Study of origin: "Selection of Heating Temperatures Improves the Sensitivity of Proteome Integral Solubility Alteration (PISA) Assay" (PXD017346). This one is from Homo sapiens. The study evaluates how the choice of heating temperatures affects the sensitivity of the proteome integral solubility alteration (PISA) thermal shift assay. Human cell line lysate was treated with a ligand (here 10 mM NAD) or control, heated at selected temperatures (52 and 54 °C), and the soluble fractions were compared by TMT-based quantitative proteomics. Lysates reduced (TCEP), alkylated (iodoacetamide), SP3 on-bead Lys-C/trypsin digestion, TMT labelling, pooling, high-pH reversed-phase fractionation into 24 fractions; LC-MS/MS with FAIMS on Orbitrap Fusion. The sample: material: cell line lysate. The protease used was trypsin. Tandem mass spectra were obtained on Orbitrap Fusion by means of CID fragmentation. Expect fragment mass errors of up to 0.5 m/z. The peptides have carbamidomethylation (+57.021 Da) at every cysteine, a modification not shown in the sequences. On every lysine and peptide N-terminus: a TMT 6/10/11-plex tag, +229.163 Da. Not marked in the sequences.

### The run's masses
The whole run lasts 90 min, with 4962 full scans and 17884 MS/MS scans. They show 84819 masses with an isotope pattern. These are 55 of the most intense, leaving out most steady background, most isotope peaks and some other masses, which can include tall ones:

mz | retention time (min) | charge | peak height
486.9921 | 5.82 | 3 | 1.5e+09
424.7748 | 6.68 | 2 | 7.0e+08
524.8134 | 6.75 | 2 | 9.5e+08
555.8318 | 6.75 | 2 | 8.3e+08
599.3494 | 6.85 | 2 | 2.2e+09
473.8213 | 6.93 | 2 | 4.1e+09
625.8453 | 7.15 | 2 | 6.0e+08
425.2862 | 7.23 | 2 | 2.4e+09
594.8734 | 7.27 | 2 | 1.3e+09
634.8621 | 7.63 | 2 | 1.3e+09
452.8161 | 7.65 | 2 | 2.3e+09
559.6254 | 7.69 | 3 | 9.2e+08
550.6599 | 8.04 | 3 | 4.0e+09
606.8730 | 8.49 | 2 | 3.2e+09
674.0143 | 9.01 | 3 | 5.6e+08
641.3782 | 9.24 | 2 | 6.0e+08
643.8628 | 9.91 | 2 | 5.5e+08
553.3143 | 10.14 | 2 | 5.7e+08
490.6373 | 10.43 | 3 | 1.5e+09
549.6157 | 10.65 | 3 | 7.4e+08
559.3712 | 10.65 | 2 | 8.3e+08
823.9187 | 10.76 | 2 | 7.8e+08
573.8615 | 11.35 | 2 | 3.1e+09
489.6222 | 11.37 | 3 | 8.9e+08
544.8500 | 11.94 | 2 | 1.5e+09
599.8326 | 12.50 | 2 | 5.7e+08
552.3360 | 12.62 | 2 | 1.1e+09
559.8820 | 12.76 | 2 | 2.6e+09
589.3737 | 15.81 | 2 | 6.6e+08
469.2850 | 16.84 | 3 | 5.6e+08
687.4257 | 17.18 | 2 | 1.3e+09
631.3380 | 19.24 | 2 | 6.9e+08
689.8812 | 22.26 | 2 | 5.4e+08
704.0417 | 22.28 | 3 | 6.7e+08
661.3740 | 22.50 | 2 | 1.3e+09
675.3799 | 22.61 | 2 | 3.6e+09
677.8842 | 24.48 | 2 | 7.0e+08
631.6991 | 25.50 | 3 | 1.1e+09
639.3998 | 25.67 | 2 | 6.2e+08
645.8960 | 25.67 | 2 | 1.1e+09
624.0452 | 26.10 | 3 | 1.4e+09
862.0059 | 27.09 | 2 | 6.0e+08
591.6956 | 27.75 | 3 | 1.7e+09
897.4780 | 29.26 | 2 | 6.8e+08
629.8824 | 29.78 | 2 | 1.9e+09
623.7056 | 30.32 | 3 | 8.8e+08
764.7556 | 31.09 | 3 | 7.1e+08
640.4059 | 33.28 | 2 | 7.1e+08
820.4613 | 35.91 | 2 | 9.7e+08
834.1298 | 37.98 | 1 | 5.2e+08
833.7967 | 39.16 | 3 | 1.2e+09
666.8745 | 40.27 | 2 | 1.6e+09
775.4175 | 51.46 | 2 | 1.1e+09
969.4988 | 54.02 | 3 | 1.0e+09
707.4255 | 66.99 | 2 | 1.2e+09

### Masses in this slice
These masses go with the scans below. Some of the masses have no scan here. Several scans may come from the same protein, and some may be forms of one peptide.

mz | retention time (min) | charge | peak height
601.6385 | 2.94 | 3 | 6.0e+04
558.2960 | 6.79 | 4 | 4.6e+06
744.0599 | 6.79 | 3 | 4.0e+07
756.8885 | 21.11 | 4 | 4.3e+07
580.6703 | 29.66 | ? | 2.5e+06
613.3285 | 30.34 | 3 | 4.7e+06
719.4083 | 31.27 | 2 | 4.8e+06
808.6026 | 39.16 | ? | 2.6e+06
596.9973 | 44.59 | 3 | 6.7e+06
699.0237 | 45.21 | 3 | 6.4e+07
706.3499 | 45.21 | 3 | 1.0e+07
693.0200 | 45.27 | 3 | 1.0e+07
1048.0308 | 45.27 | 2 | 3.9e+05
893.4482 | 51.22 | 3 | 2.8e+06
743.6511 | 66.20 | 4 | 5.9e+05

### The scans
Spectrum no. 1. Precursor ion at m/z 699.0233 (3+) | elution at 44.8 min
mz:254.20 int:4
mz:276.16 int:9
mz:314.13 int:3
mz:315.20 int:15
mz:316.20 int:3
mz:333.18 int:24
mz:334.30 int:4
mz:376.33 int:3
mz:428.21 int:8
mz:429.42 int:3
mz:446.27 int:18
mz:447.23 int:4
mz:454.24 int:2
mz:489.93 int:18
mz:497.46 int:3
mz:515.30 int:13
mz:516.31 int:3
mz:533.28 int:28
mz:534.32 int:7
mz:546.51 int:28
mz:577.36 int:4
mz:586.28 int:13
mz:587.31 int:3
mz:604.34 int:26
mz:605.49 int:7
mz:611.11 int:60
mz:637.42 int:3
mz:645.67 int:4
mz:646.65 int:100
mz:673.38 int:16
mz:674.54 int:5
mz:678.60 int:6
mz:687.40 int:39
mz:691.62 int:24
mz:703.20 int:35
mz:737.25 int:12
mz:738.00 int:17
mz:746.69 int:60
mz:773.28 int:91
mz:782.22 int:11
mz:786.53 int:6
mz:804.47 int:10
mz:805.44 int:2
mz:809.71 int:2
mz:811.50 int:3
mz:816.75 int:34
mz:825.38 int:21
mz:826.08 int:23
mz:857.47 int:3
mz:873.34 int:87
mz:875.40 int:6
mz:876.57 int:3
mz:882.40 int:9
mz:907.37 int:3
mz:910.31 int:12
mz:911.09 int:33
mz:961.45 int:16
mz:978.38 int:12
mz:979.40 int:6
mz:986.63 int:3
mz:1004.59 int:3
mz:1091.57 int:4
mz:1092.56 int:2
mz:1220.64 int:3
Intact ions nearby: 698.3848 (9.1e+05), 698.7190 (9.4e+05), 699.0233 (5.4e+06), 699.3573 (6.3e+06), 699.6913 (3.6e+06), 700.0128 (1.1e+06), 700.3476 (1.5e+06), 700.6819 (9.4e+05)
Fragment matches:
276.16  y2
315.20  y3-H2O
333.18  y3
446.27  y4 or b2
489.93  b7(2+)
515.30  y5-H2O
533.28  y5
534.32  y5 iso1
546.51  b8(2+)
577.36  b3
604.34  y6
605.49  y6 iso1
611.11  b9(2+)
637.42  b10-H2O(2+)
646.65  b10(2+)
673.38  y7-H2O
674.54  y7-H2O iso1
703.20  b11(2+)
746.69  b12(2+)
782.22  b13(2+)
786.53  y8-H2O
804.47  y8
805.44  y8 iso1
825.38  y16(2+) or b14(2+)
857.47  y9-H2O
875.40  y9
876.57  y9 iso1
882.40  b15(2+)
907.37  b6
910.31  b16(2+)
961.45  b7-NH3 or b17(2+)
978.38  b7
979.40  b7 iso1
1004.59  y10
1091.57  b8
1092.56  b8 iso1
1220.64  b9
Peptide: DTMSDQALEALSASLGTR
Confidence: very high, 99%
Protein: Calpastatin (CAST, P20810)

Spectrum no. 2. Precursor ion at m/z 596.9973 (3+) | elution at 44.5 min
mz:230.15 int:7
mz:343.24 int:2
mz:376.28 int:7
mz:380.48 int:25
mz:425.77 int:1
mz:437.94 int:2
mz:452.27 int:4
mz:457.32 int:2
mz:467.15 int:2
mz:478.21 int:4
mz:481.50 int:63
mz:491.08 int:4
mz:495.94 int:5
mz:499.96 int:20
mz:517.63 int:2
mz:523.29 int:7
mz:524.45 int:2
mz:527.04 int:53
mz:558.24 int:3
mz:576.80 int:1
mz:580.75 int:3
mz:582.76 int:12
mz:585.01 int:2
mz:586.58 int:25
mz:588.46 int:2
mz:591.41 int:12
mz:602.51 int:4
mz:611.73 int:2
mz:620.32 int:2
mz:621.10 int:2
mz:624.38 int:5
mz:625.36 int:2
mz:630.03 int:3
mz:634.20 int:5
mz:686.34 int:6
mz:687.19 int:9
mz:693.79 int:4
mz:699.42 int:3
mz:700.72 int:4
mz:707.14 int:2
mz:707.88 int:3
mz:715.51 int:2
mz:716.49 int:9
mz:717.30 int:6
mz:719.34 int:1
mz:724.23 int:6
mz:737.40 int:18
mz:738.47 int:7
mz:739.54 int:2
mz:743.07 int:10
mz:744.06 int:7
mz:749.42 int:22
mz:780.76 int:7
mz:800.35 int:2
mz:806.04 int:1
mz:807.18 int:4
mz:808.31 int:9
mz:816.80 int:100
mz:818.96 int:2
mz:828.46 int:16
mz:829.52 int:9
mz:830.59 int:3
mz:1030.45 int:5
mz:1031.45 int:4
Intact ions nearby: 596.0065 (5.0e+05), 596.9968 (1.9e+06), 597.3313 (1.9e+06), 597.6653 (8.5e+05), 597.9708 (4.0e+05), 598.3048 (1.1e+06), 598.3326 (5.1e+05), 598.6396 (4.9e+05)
Fragment matches:
343.24  b1
376.28  y1
437.94  y5(2+)
457.32  b2
481.50  y6(2+)
523.29  y2
524.45  y2 iso1
527.04  b7(2+)
558.24  a3
602.51  y8(2+)
624.38  y3
625.36  y3 iso1
699.42  b4
737.40  y4
738.47  y4 iso1
828.46  b5
829.52  b5 iso1
Peptide: LNELESDLTFK, carrying a sodium ion in place of a proton (+21.982 Da) at an undetermined site
Confidence: high, 90%
Protein: Pyridoxal-dependent decarboxylase domain-containing protein 1 (PDXDC1, Q6P996)

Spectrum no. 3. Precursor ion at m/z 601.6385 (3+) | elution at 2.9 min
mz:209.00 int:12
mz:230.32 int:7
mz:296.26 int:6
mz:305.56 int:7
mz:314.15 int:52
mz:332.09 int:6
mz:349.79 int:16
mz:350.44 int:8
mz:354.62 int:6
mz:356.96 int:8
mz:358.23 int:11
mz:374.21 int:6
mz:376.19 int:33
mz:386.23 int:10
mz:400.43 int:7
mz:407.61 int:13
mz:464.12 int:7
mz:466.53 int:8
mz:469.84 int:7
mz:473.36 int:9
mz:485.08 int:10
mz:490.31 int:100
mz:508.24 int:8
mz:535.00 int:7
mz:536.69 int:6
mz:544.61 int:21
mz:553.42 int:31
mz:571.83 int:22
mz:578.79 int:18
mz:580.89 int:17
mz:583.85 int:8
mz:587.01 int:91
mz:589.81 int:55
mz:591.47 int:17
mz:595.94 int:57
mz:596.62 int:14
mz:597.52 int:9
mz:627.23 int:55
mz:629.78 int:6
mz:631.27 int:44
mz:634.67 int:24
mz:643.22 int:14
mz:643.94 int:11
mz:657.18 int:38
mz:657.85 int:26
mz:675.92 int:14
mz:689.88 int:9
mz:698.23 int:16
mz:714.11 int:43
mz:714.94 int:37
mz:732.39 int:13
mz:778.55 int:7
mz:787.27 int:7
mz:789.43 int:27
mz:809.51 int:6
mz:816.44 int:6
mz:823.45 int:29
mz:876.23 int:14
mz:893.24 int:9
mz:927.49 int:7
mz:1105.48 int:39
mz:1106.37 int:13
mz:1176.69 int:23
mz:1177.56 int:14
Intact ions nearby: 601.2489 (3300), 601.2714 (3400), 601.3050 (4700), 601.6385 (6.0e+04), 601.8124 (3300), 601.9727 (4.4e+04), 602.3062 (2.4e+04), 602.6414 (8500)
Fragment matches:
314.15  y3(2+)
349.79  y4(2+)
376.19  y1
464.12  y6(2+)
473.36  y2-NH3
490.31  y2
508.24  y7(2+)
536.69  y8(2+)
553.42  b9(2+)
587.01  y9(2+)
595.94  parent-H2O(3+)
627.23  y3
631.27  b4
657.18  b11(2+)
698.23  y4
714.11  b12(2+)
732.39  b5
789.43  b6
876.23  b7
927.49  y6
1105.48  b9
1106.37  b9 iso1
1176.69  b10
1177.56  b10 iso1
Peptide: QASDTGSNDAHNK
Confidence: very high, 99%
Protein: Calpastatin (CAST, P20810)

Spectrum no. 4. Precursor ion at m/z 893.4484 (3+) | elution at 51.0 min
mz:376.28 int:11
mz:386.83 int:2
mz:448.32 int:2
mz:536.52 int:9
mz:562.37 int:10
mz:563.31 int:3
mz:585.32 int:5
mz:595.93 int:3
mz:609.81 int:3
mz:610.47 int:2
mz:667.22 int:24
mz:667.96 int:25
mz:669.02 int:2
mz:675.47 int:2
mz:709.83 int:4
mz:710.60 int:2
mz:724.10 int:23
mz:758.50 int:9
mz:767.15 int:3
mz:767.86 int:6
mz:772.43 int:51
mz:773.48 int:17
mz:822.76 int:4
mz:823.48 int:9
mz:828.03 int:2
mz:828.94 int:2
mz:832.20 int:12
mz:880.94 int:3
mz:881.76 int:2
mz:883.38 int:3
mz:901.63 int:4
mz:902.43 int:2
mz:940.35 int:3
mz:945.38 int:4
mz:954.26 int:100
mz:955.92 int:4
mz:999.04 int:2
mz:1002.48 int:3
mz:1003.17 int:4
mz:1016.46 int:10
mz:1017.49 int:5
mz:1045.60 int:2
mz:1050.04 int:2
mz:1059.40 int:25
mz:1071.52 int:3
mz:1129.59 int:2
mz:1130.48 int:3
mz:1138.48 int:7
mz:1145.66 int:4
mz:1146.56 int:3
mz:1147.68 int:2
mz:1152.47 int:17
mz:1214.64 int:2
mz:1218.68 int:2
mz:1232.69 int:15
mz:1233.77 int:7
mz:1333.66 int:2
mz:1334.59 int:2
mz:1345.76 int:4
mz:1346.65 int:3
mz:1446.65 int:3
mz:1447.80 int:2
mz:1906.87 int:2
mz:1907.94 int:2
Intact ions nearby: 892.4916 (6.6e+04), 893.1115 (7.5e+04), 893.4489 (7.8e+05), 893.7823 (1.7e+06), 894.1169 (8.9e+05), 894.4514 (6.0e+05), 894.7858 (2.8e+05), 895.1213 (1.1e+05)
Fragment matches:
376.28  y1
386.83  y4(2+)
448.32  b2
536.52  b7(2+)
562.37  y2
563.31  y2 iso1
585.32  b3
609.81  b8(2+)
667.22  b9(2+)
675.47  y3
724.10  b10(2+)
758.50  b11-H2O(2+)
767.86  b11(2+)
772.43  y4
773.48  y4 iso1
832.20  b12(2+)
901.63  y5
902.43  y5 iso1
954.26  b14(2+)
1002.48  b15(2+)
1016.46  y6
1017.49  y6 iso1
1059.40  b16(2+)
1071.52  b7
1145.66  y7
1152.47  b17(2+)
1218.68  b8
1232.69  y8
1233.77  y8 iso1
1333.66  b9
1334.59  b9 iso1
1345.76  y9
1346.65  y9 iso1
1446.65  b10
1447.80  b10 iso1
1906.87  b14
1907.94  b14 iso1
Peptide: AFHGWNEFDISEDEPLWK
Confidence: very high, 99%
Protein: Calcium-transporting ATPase type 2C member 1 (ATP2C1, P98194)

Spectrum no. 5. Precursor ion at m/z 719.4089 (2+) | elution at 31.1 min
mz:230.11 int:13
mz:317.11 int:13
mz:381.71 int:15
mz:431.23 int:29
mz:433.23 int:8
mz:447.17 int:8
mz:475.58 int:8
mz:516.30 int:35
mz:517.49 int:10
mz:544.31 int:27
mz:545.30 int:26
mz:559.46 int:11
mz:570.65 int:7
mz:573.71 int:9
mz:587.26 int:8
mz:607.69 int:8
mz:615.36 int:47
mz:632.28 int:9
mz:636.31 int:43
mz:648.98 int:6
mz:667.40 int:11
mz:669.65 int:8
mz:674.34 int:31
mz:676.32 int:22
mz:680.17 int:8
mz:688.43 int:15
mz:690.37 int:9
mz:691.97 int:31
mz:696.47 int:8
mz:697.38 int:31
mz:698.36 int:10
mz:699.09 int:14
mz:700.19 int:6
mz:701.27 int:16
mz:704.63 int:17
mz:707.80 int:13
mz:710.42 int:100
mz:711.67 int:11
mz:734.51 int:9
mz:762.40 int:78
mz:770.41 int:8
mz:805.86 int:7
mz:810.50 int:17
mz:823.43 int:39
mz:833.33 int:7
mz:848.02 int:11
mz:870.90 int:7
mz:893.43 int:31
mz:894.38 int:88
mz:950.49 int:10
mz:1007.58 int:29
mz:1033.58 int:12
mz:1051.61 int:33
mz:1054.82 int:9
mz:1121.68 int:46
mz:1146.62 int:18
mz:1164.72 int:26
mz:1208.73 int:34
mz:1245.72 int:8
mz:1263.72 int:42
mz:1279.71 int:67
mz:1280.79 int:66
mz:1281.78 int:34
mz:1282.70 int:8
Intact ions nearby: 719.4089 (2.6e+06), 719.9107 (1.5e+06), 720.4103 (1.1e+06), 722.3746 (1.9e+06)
Fragment matches:
317.11  b1
431.23  b2
516.30  a3
544.31  b3
545.30  y5
587.26  a4
615.36  b4
676.32  y6
710.42  parent-H2O(2+)
762.40  b5
823.43  y7
893.43  b6
894.38  y8
950.49  b7
1007.58  y9
1033.58  b8-H2O
1051.61  b8
1121.68  y10
1146.62  b9-H2O
1164.72  b9
1245.72  b10-H2O
1263.72  b10
Peptide: SNIAFMGTLVR
Confidence: very high, 99%
Protein: Calcium-transporting ATPase type 2C member 1 (ATP2C1, P98194)

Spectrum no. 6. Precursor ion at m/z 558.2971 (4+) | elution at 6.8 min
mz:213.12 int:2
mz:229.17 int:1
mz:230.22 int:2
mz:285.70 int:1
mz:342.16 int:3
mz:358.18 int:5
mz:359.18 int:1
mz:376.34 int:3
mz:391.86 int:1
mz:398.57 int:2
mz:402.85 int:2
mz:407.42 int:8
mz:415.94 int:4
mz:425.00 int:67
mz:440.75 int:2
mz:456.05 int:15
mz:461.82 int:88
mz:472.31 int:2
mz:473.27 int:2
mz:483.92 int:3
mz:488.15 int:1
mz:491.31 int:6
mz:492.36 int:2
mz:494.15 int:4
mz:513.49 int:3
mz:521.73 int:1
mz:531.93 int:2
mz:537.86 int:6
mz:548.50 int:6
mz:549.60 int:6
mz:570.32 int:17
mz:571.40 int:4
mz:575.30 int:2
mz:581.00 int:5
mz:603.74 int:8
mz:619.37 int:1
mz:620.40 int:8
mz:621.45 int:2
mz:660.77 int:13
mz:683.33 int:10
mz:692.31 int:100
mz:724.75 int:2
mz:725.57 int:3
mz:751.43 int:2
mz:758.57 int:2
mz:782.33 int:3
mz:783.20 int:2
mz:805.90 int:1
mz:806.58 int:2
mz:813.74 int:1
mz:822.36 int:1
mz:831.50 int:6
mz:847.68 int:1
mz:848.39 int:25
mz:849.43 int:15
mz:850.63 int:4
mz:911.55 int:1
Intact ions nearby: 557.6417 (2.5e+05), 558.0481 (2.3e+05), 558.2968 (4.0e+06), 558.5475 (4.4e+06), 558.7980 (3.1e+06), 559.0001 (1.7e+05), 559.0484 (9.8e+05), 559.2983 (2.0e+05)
Fragment matches:
358.18  b1
359.18  b1 iso1
425.00  y5(2+)
456.05  b6(2+)
491.31  y2
492.36  y2 iso1
570.32  b3
571.40  b3 iso1
603.74  y6(2+)
620.40  y3
621.45  y3 iso1
660.77  y7(2+)
683.33  b8-NH3(2+) or b8-H2O(2+)
692.31  b8(2+)
782.33  b5
783.20  b5 iso1
848.39  y5
849.43  y5 iso1
Peptide: QPDPDENKPMEDK
Confidence: very high, 99%
Protein: Calpastatin (CAST, P20810)

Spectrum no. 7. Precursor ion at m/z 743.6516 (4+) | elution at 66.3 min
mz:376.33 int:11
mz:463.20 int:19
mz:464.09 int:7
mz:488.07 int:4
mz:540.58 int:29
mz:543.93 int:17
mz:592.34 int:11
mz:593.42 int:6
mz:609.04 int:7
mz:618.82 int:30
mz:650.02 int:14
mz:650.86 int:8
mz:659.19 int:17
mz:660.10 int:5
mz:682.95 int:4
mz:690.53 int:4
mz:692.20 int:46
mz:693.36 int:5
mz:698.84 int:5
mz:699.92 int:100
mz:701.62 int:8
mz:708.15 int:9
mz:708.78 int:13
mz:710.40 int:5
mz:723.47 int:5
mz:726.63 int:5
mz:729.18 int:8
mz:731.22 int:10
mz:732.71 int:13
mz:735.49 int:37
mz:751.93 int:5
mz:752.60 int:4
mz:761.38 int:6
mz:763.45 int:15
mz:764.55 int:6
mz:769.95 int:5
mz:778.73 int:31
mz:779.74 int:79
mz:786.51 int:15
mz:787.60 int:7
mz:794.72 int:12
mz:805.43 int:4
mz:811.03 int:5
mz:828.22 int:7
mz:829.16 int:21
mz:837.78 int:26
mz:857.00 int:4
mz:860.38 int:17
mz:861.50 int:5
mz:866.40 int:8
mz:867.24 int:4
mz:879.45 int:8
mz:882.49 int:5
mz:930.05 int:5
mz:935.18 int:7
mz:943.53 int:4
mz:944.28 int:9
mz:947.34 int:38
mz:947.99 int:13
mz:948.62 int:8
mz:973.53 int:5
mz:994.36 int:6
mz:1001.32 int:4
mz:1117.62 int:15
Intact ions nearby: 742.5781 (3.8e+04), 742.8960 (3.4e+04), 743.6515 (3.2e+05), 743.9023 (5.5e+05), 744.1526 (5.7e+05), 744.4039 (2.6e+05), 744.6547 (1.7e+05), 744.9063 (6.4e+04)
Fragment matches:
376.33  y1
463.20  y2
464.09  y2 iso1
540.58  y7(2+)
543.93  b8(2+)
592.34  y3
593.42  y3 iso1
618.82  y8(2+)
692.20  y9(2+)
708.78  b11(2+)
735.49  y10(2+) or a5
751.93  b12(2+)
763.45  b5
764.55  b5 iso1
778.73  y11(2+)
786.51  b13-H2O(2+)
860.38  b6
861.50  b6 iso1
879.45  y13(2+)
943.53  y14(2+)
947.34  b15(2+)
973.53  b7
Peptide: GEFVTPLLETVSSFRPNEFESK
Confidence: very high, 99%
Protein: Breast cancer anti-estrogen resistance protein 3 (BCAR3, O75815)

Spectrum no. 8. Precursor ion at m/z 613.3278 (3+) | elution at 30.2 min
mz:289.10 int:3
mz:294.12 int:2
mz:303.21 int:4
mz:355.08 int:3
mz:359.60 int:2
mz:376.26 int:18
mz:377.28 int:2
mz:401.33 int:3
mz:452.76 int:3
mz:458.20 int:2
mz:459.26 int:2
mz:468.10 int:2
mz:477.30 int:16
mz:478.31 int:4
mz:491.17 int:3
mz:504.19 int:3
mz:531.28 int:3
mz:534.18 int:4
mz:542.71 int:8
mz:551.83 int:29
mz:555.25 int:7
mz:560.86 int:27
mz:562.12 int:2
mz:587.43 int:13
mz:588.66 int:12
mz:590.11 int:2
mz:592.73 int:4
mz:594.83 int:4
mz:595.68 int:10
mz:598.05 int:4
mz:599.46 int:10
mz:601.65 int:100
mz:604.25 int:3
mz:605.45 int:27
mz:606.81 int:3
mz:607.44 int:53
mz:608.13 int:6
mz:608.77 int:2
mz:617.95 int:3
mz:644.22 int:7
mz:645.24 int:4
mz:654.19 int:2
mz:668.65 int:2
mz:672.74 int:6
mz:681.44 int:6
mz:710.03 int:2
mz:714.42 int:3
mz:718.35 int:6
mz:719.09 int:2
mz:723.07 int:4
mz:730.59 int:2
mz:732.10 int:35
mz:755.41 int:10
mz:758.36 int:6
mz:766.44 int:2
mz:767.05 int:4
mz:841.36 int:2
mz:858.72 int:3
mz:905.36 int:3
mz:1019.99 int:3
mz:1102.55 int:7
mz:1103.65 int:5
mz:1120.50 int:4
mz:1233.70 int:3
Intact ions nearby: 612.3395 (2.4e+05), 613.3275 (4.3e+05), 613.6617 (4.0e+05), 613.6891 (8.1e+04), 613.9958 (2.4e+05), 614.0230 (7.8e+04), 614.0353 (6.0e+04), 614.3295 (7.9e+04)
Fragment matches: no assignments
Peptide: unknown

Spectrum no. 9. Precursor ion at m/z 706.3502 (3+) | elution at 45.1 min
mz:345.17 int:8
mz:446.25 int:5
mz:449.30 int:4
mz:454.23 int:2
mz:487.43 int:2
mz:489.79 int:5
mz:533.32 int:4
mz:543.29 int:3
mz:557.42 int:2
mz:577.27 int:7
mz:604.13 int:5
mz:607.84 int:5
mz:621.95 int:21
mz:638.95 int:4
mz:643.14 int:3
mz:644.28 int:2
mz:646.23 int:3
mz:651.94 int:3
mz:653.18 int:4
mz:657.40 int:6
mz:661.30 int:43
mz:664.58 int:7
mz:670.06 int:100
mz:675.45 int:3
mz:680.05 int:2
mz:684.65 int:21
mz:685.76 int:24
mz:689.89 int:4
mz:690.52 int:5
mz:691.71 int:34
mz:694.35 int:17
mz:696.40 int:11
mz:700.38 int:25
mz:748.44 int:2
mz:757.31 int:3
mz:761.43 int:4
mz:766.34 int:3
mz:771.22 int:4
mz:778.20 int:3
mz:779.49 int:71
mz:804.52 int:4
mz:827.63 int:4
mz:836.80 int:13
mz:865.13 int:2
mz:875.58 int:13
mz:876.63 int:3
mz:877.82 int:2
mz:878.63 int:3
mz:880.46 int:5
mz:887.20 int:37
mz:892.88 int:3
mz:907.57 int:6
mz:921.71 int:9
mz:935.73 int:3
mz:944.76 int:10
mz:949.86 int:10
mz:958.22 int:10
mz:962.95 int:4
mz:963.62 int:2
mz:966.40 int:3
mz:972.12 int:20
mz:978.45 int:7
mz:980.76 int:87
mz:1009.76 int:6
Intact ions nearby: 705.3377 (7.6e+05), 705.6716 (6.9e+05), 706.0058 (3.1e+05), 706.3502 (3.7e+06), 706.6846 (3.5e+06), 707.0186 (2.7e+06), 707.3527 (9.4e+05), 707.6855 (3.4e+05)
Relative to scan 1, this peptide measures about 21.98 Da heavier. The peaks in common include scan 1's b3, b6, b7, y5, y8 and y9. Moved by the same mass, divided by the ion's charge: scan 1's b9(2+) to 621.95, b16(2+) to 921.71.
Fragment matches:
345.17  b1
533.32  y5
577.27  b3
621.95  b9(2+)
670.06  y13(2+)
691.71  y7
779.49  b5
804.52  y8
836.80  y16(2+) or b14(2+)
875.58  y9
876.63  y9 iso1
887.20  y17(2+)
907.57  b6
921.71  b16(2+)
972.12  b17(2+)
978.45  b7
Peptide: DTMSDQALEALSASLGTR + a sodium ion in place of a proton (+21.982 Da) (site open)
Confidence: high, 90%
Protein: Calpastatin (CAST, P20810)

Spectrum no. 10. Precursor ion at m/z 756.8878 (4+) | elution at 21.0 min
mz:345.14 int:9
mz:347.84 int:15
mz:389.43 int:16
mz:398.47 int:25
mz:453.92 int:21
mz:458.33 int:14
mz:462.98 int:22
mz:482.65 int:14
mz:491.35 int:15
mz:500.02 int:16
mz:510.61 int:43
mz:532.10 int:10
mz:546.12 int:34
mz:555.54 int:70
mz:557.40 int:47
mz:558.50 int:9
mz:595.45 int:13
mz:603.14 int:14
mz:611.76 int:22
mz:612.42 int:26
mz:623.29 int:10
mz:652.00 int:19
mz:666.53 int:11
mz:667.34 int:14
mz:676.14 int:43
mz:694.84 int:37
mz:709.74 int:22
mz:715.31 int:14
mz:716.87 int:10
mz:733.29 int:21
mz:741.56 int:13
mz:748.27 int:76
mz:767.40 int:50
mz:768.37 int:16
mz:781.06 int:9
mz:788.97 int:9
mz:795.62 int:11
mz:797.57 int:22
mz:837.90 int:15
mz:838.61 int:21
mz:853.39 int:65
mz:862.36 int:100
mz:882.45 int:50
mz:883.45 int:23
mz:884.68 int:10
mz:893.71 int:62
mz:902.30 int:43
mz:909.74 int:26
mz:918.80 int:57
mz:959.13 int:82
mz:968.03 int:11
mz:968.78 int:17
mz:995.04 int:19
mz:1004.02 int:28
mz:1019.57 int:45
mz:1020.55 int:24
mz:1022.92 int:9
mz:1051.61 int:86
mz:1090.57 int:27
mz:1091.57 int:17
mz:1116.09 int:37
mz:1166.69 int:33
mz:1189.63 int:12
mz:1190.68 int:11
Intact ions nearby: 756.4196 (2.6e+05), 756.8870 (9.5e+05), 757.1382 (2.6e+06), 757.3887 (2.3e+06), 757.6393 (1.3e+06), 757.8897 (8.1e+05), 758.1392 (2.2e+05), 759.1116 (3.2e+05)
Fragment matches:
345.14  b1
347.84  b4(2+)
398.47  b5(2+)
458.33  b2
462.98  b6(2+)
491.35  b7(2+)
555.54  b8(2+)
557.40  b3
558.50  b3 iso1
595.45  y11(2+)
623.29  y5
652.00  y12(2+)
676.14  b10(2+)
767.40  y7
768.37  y7 iso1
781.06  y14(2+)
797.57  b12(2+)
837.90  y15(2+)
862.36  b13(2+)
882.45  y8
883.45  y8 iso1
902.30  y16(2+)
909.74  b14-H2O(2+)
918.80  b14(2+)
968.03  b15(2+)
1004.02  b16(2+)
1019.57  y9
1020.55  y9 iso1
1090.57  y10
1189.63  y11
1190.68  y11 iso1
Peptide: DLVHTEGQLQNEEIVAHDGSATYLR
Confidence: very high, 99%
Protein: Intraflagellar transport protein 25 homolog (IFT25, Q9Y547)

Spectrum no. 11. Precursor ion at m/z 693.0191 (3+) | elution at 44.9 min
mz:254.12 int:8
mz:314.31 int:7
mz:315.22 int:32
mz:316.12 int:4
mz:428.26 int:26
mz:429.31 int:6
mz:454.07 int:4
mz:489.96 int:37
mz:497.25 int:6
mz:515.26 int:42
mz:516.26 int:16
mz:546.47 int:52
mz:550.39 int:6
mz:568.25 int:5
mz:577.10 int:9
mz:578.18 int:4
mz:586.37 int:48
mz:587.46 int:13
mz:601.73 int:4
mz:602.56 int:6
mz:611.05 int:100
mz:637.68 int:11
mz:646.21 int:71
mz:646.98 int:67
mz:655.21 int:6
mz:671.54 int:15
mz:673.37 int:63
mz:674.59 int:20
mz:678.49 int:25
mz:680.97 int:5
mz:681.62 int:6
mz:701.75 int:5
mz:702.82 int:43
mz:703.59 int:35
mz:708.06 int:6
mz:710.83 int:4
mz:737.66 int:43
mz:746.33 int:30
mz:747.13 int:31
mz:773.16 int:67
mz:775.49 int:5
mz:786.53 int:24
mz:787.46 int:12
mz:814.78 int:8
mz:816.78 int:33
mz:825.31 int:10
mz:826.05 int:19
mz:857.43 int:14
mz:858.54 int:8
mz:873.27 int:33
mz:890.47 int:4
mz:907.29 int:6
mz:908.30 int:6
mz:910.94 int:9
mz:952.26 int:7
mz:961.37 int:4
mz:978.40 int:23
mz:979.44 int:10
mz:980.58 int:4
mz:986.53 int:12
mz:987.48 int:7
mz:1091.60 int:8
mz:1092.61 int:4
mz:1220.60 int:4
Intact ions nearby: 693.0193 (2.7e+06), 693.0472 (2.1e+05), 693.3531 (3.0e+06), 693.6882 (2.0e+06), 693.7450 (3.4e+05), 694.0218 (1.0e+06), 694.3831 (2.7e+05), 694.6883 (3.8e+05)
Against scan 1, the neutral mass is about 18.01 Da lighter. Recurring here: that scan's b7, b8, b8(2+), b9, b9(2+), b10(2+), b11(2+) and b12(2+). Moved by the same mass: that scan's y3 to 315.22, y5 to 515.26, y6 to 586.37, y8 to 786.53, y9 to 857.43.
Fragment matches:
315.22  y3
428.26  y4
497.25  y5-H2O
515.26  y5
516.26  y5 iso1
546.47  b8(2+)
550.39  y11(2+)
568.25  y6-H2O
586.37  y6
587.46  y6 iso1
611.05  b9(2+)
646.21  b10(2+)
673.37  y7
702.82  b11(2+)
746.33  b12(2+)
773.16  b13-H2O(2+)
786.53  y8
787.46  y8 iso1
825.31  b14(2+)
857.43  y9
858.54  y9 iso1
890.47  b6-NH3
907.29  b6
910.94  b16(2+)
961.37  b7-NH3
978.40  b7
979.44  b7 iso1
986.53  y10
987.48  y10 iso1
1091.60  b8
1092.61  b8 iso1
1220.60  b9
Peptide: DTMSDQALEALSASLGT(-h2o)R
Confidence: moderate, 80%
Protein: Calpastatin (CAST, P20810), if the peptide is right

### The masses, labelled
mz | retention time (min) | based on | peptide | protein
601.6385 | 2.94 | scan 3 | QASDTGSNDAHNK | CAST
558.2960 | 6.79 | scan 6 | QPDPDENKPMEDK | CAST
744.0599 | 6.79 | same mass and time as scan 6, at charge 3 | QPDPDENKPMEDK | CAST
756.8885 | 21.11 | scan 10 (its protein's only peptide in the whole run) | DLVHTEGQLQNEEIVAHDGSATYLR | IFT25 (rests on one peptide)
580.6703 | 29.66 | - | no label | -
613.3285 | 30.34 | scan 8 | no label | -
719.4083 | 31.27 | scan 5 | SNIAFMGTLVR | ATP2C1
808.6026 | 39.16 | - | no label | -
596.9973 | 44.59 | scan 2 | LNELESDLTFK and a sodium ion in place of a proton (+21.982 Da), position not fixed by the fragments | PDXDC1
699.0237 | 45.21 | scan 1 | DTMSDQALEALSASLGTR | CAST
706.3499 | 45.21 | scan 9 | DTMSDQALEALSASLGTR with a sodium ion in place of a proton (+21.982 Da); the site is not settled | CAST
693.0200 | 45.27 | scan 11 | DTMSDQALEALSASLGT(-h2o)R (uncertain) | CAST, if the peptide is right
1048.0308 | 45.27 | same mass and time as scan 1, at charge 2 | DTMSDQALEALSASLGTR | CAST
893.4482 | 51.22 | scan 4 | AFHGWNEFDISEDEPLWK | ATP2C1
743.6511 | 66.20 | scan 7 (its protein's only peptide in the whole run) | GEFVTPLLETVSSFRPNEFESK | BCAR3 (rests on one peptide)

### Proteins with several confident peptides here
- Scans 1, 3, 6 and 9: 3 peptides of Calpastatin (CAST, P20810). These scans cover residues 69-81, 284-301 and 582-594 of its 708 residues. Scan 11 may belong here too.
- Scans 4 and 5: 2 peptides of Calcium-transporting ATPase type 2C member 1 (ATP2C1, P98194). These scans cover residues 56-73 and 214-224 of its 919 residues.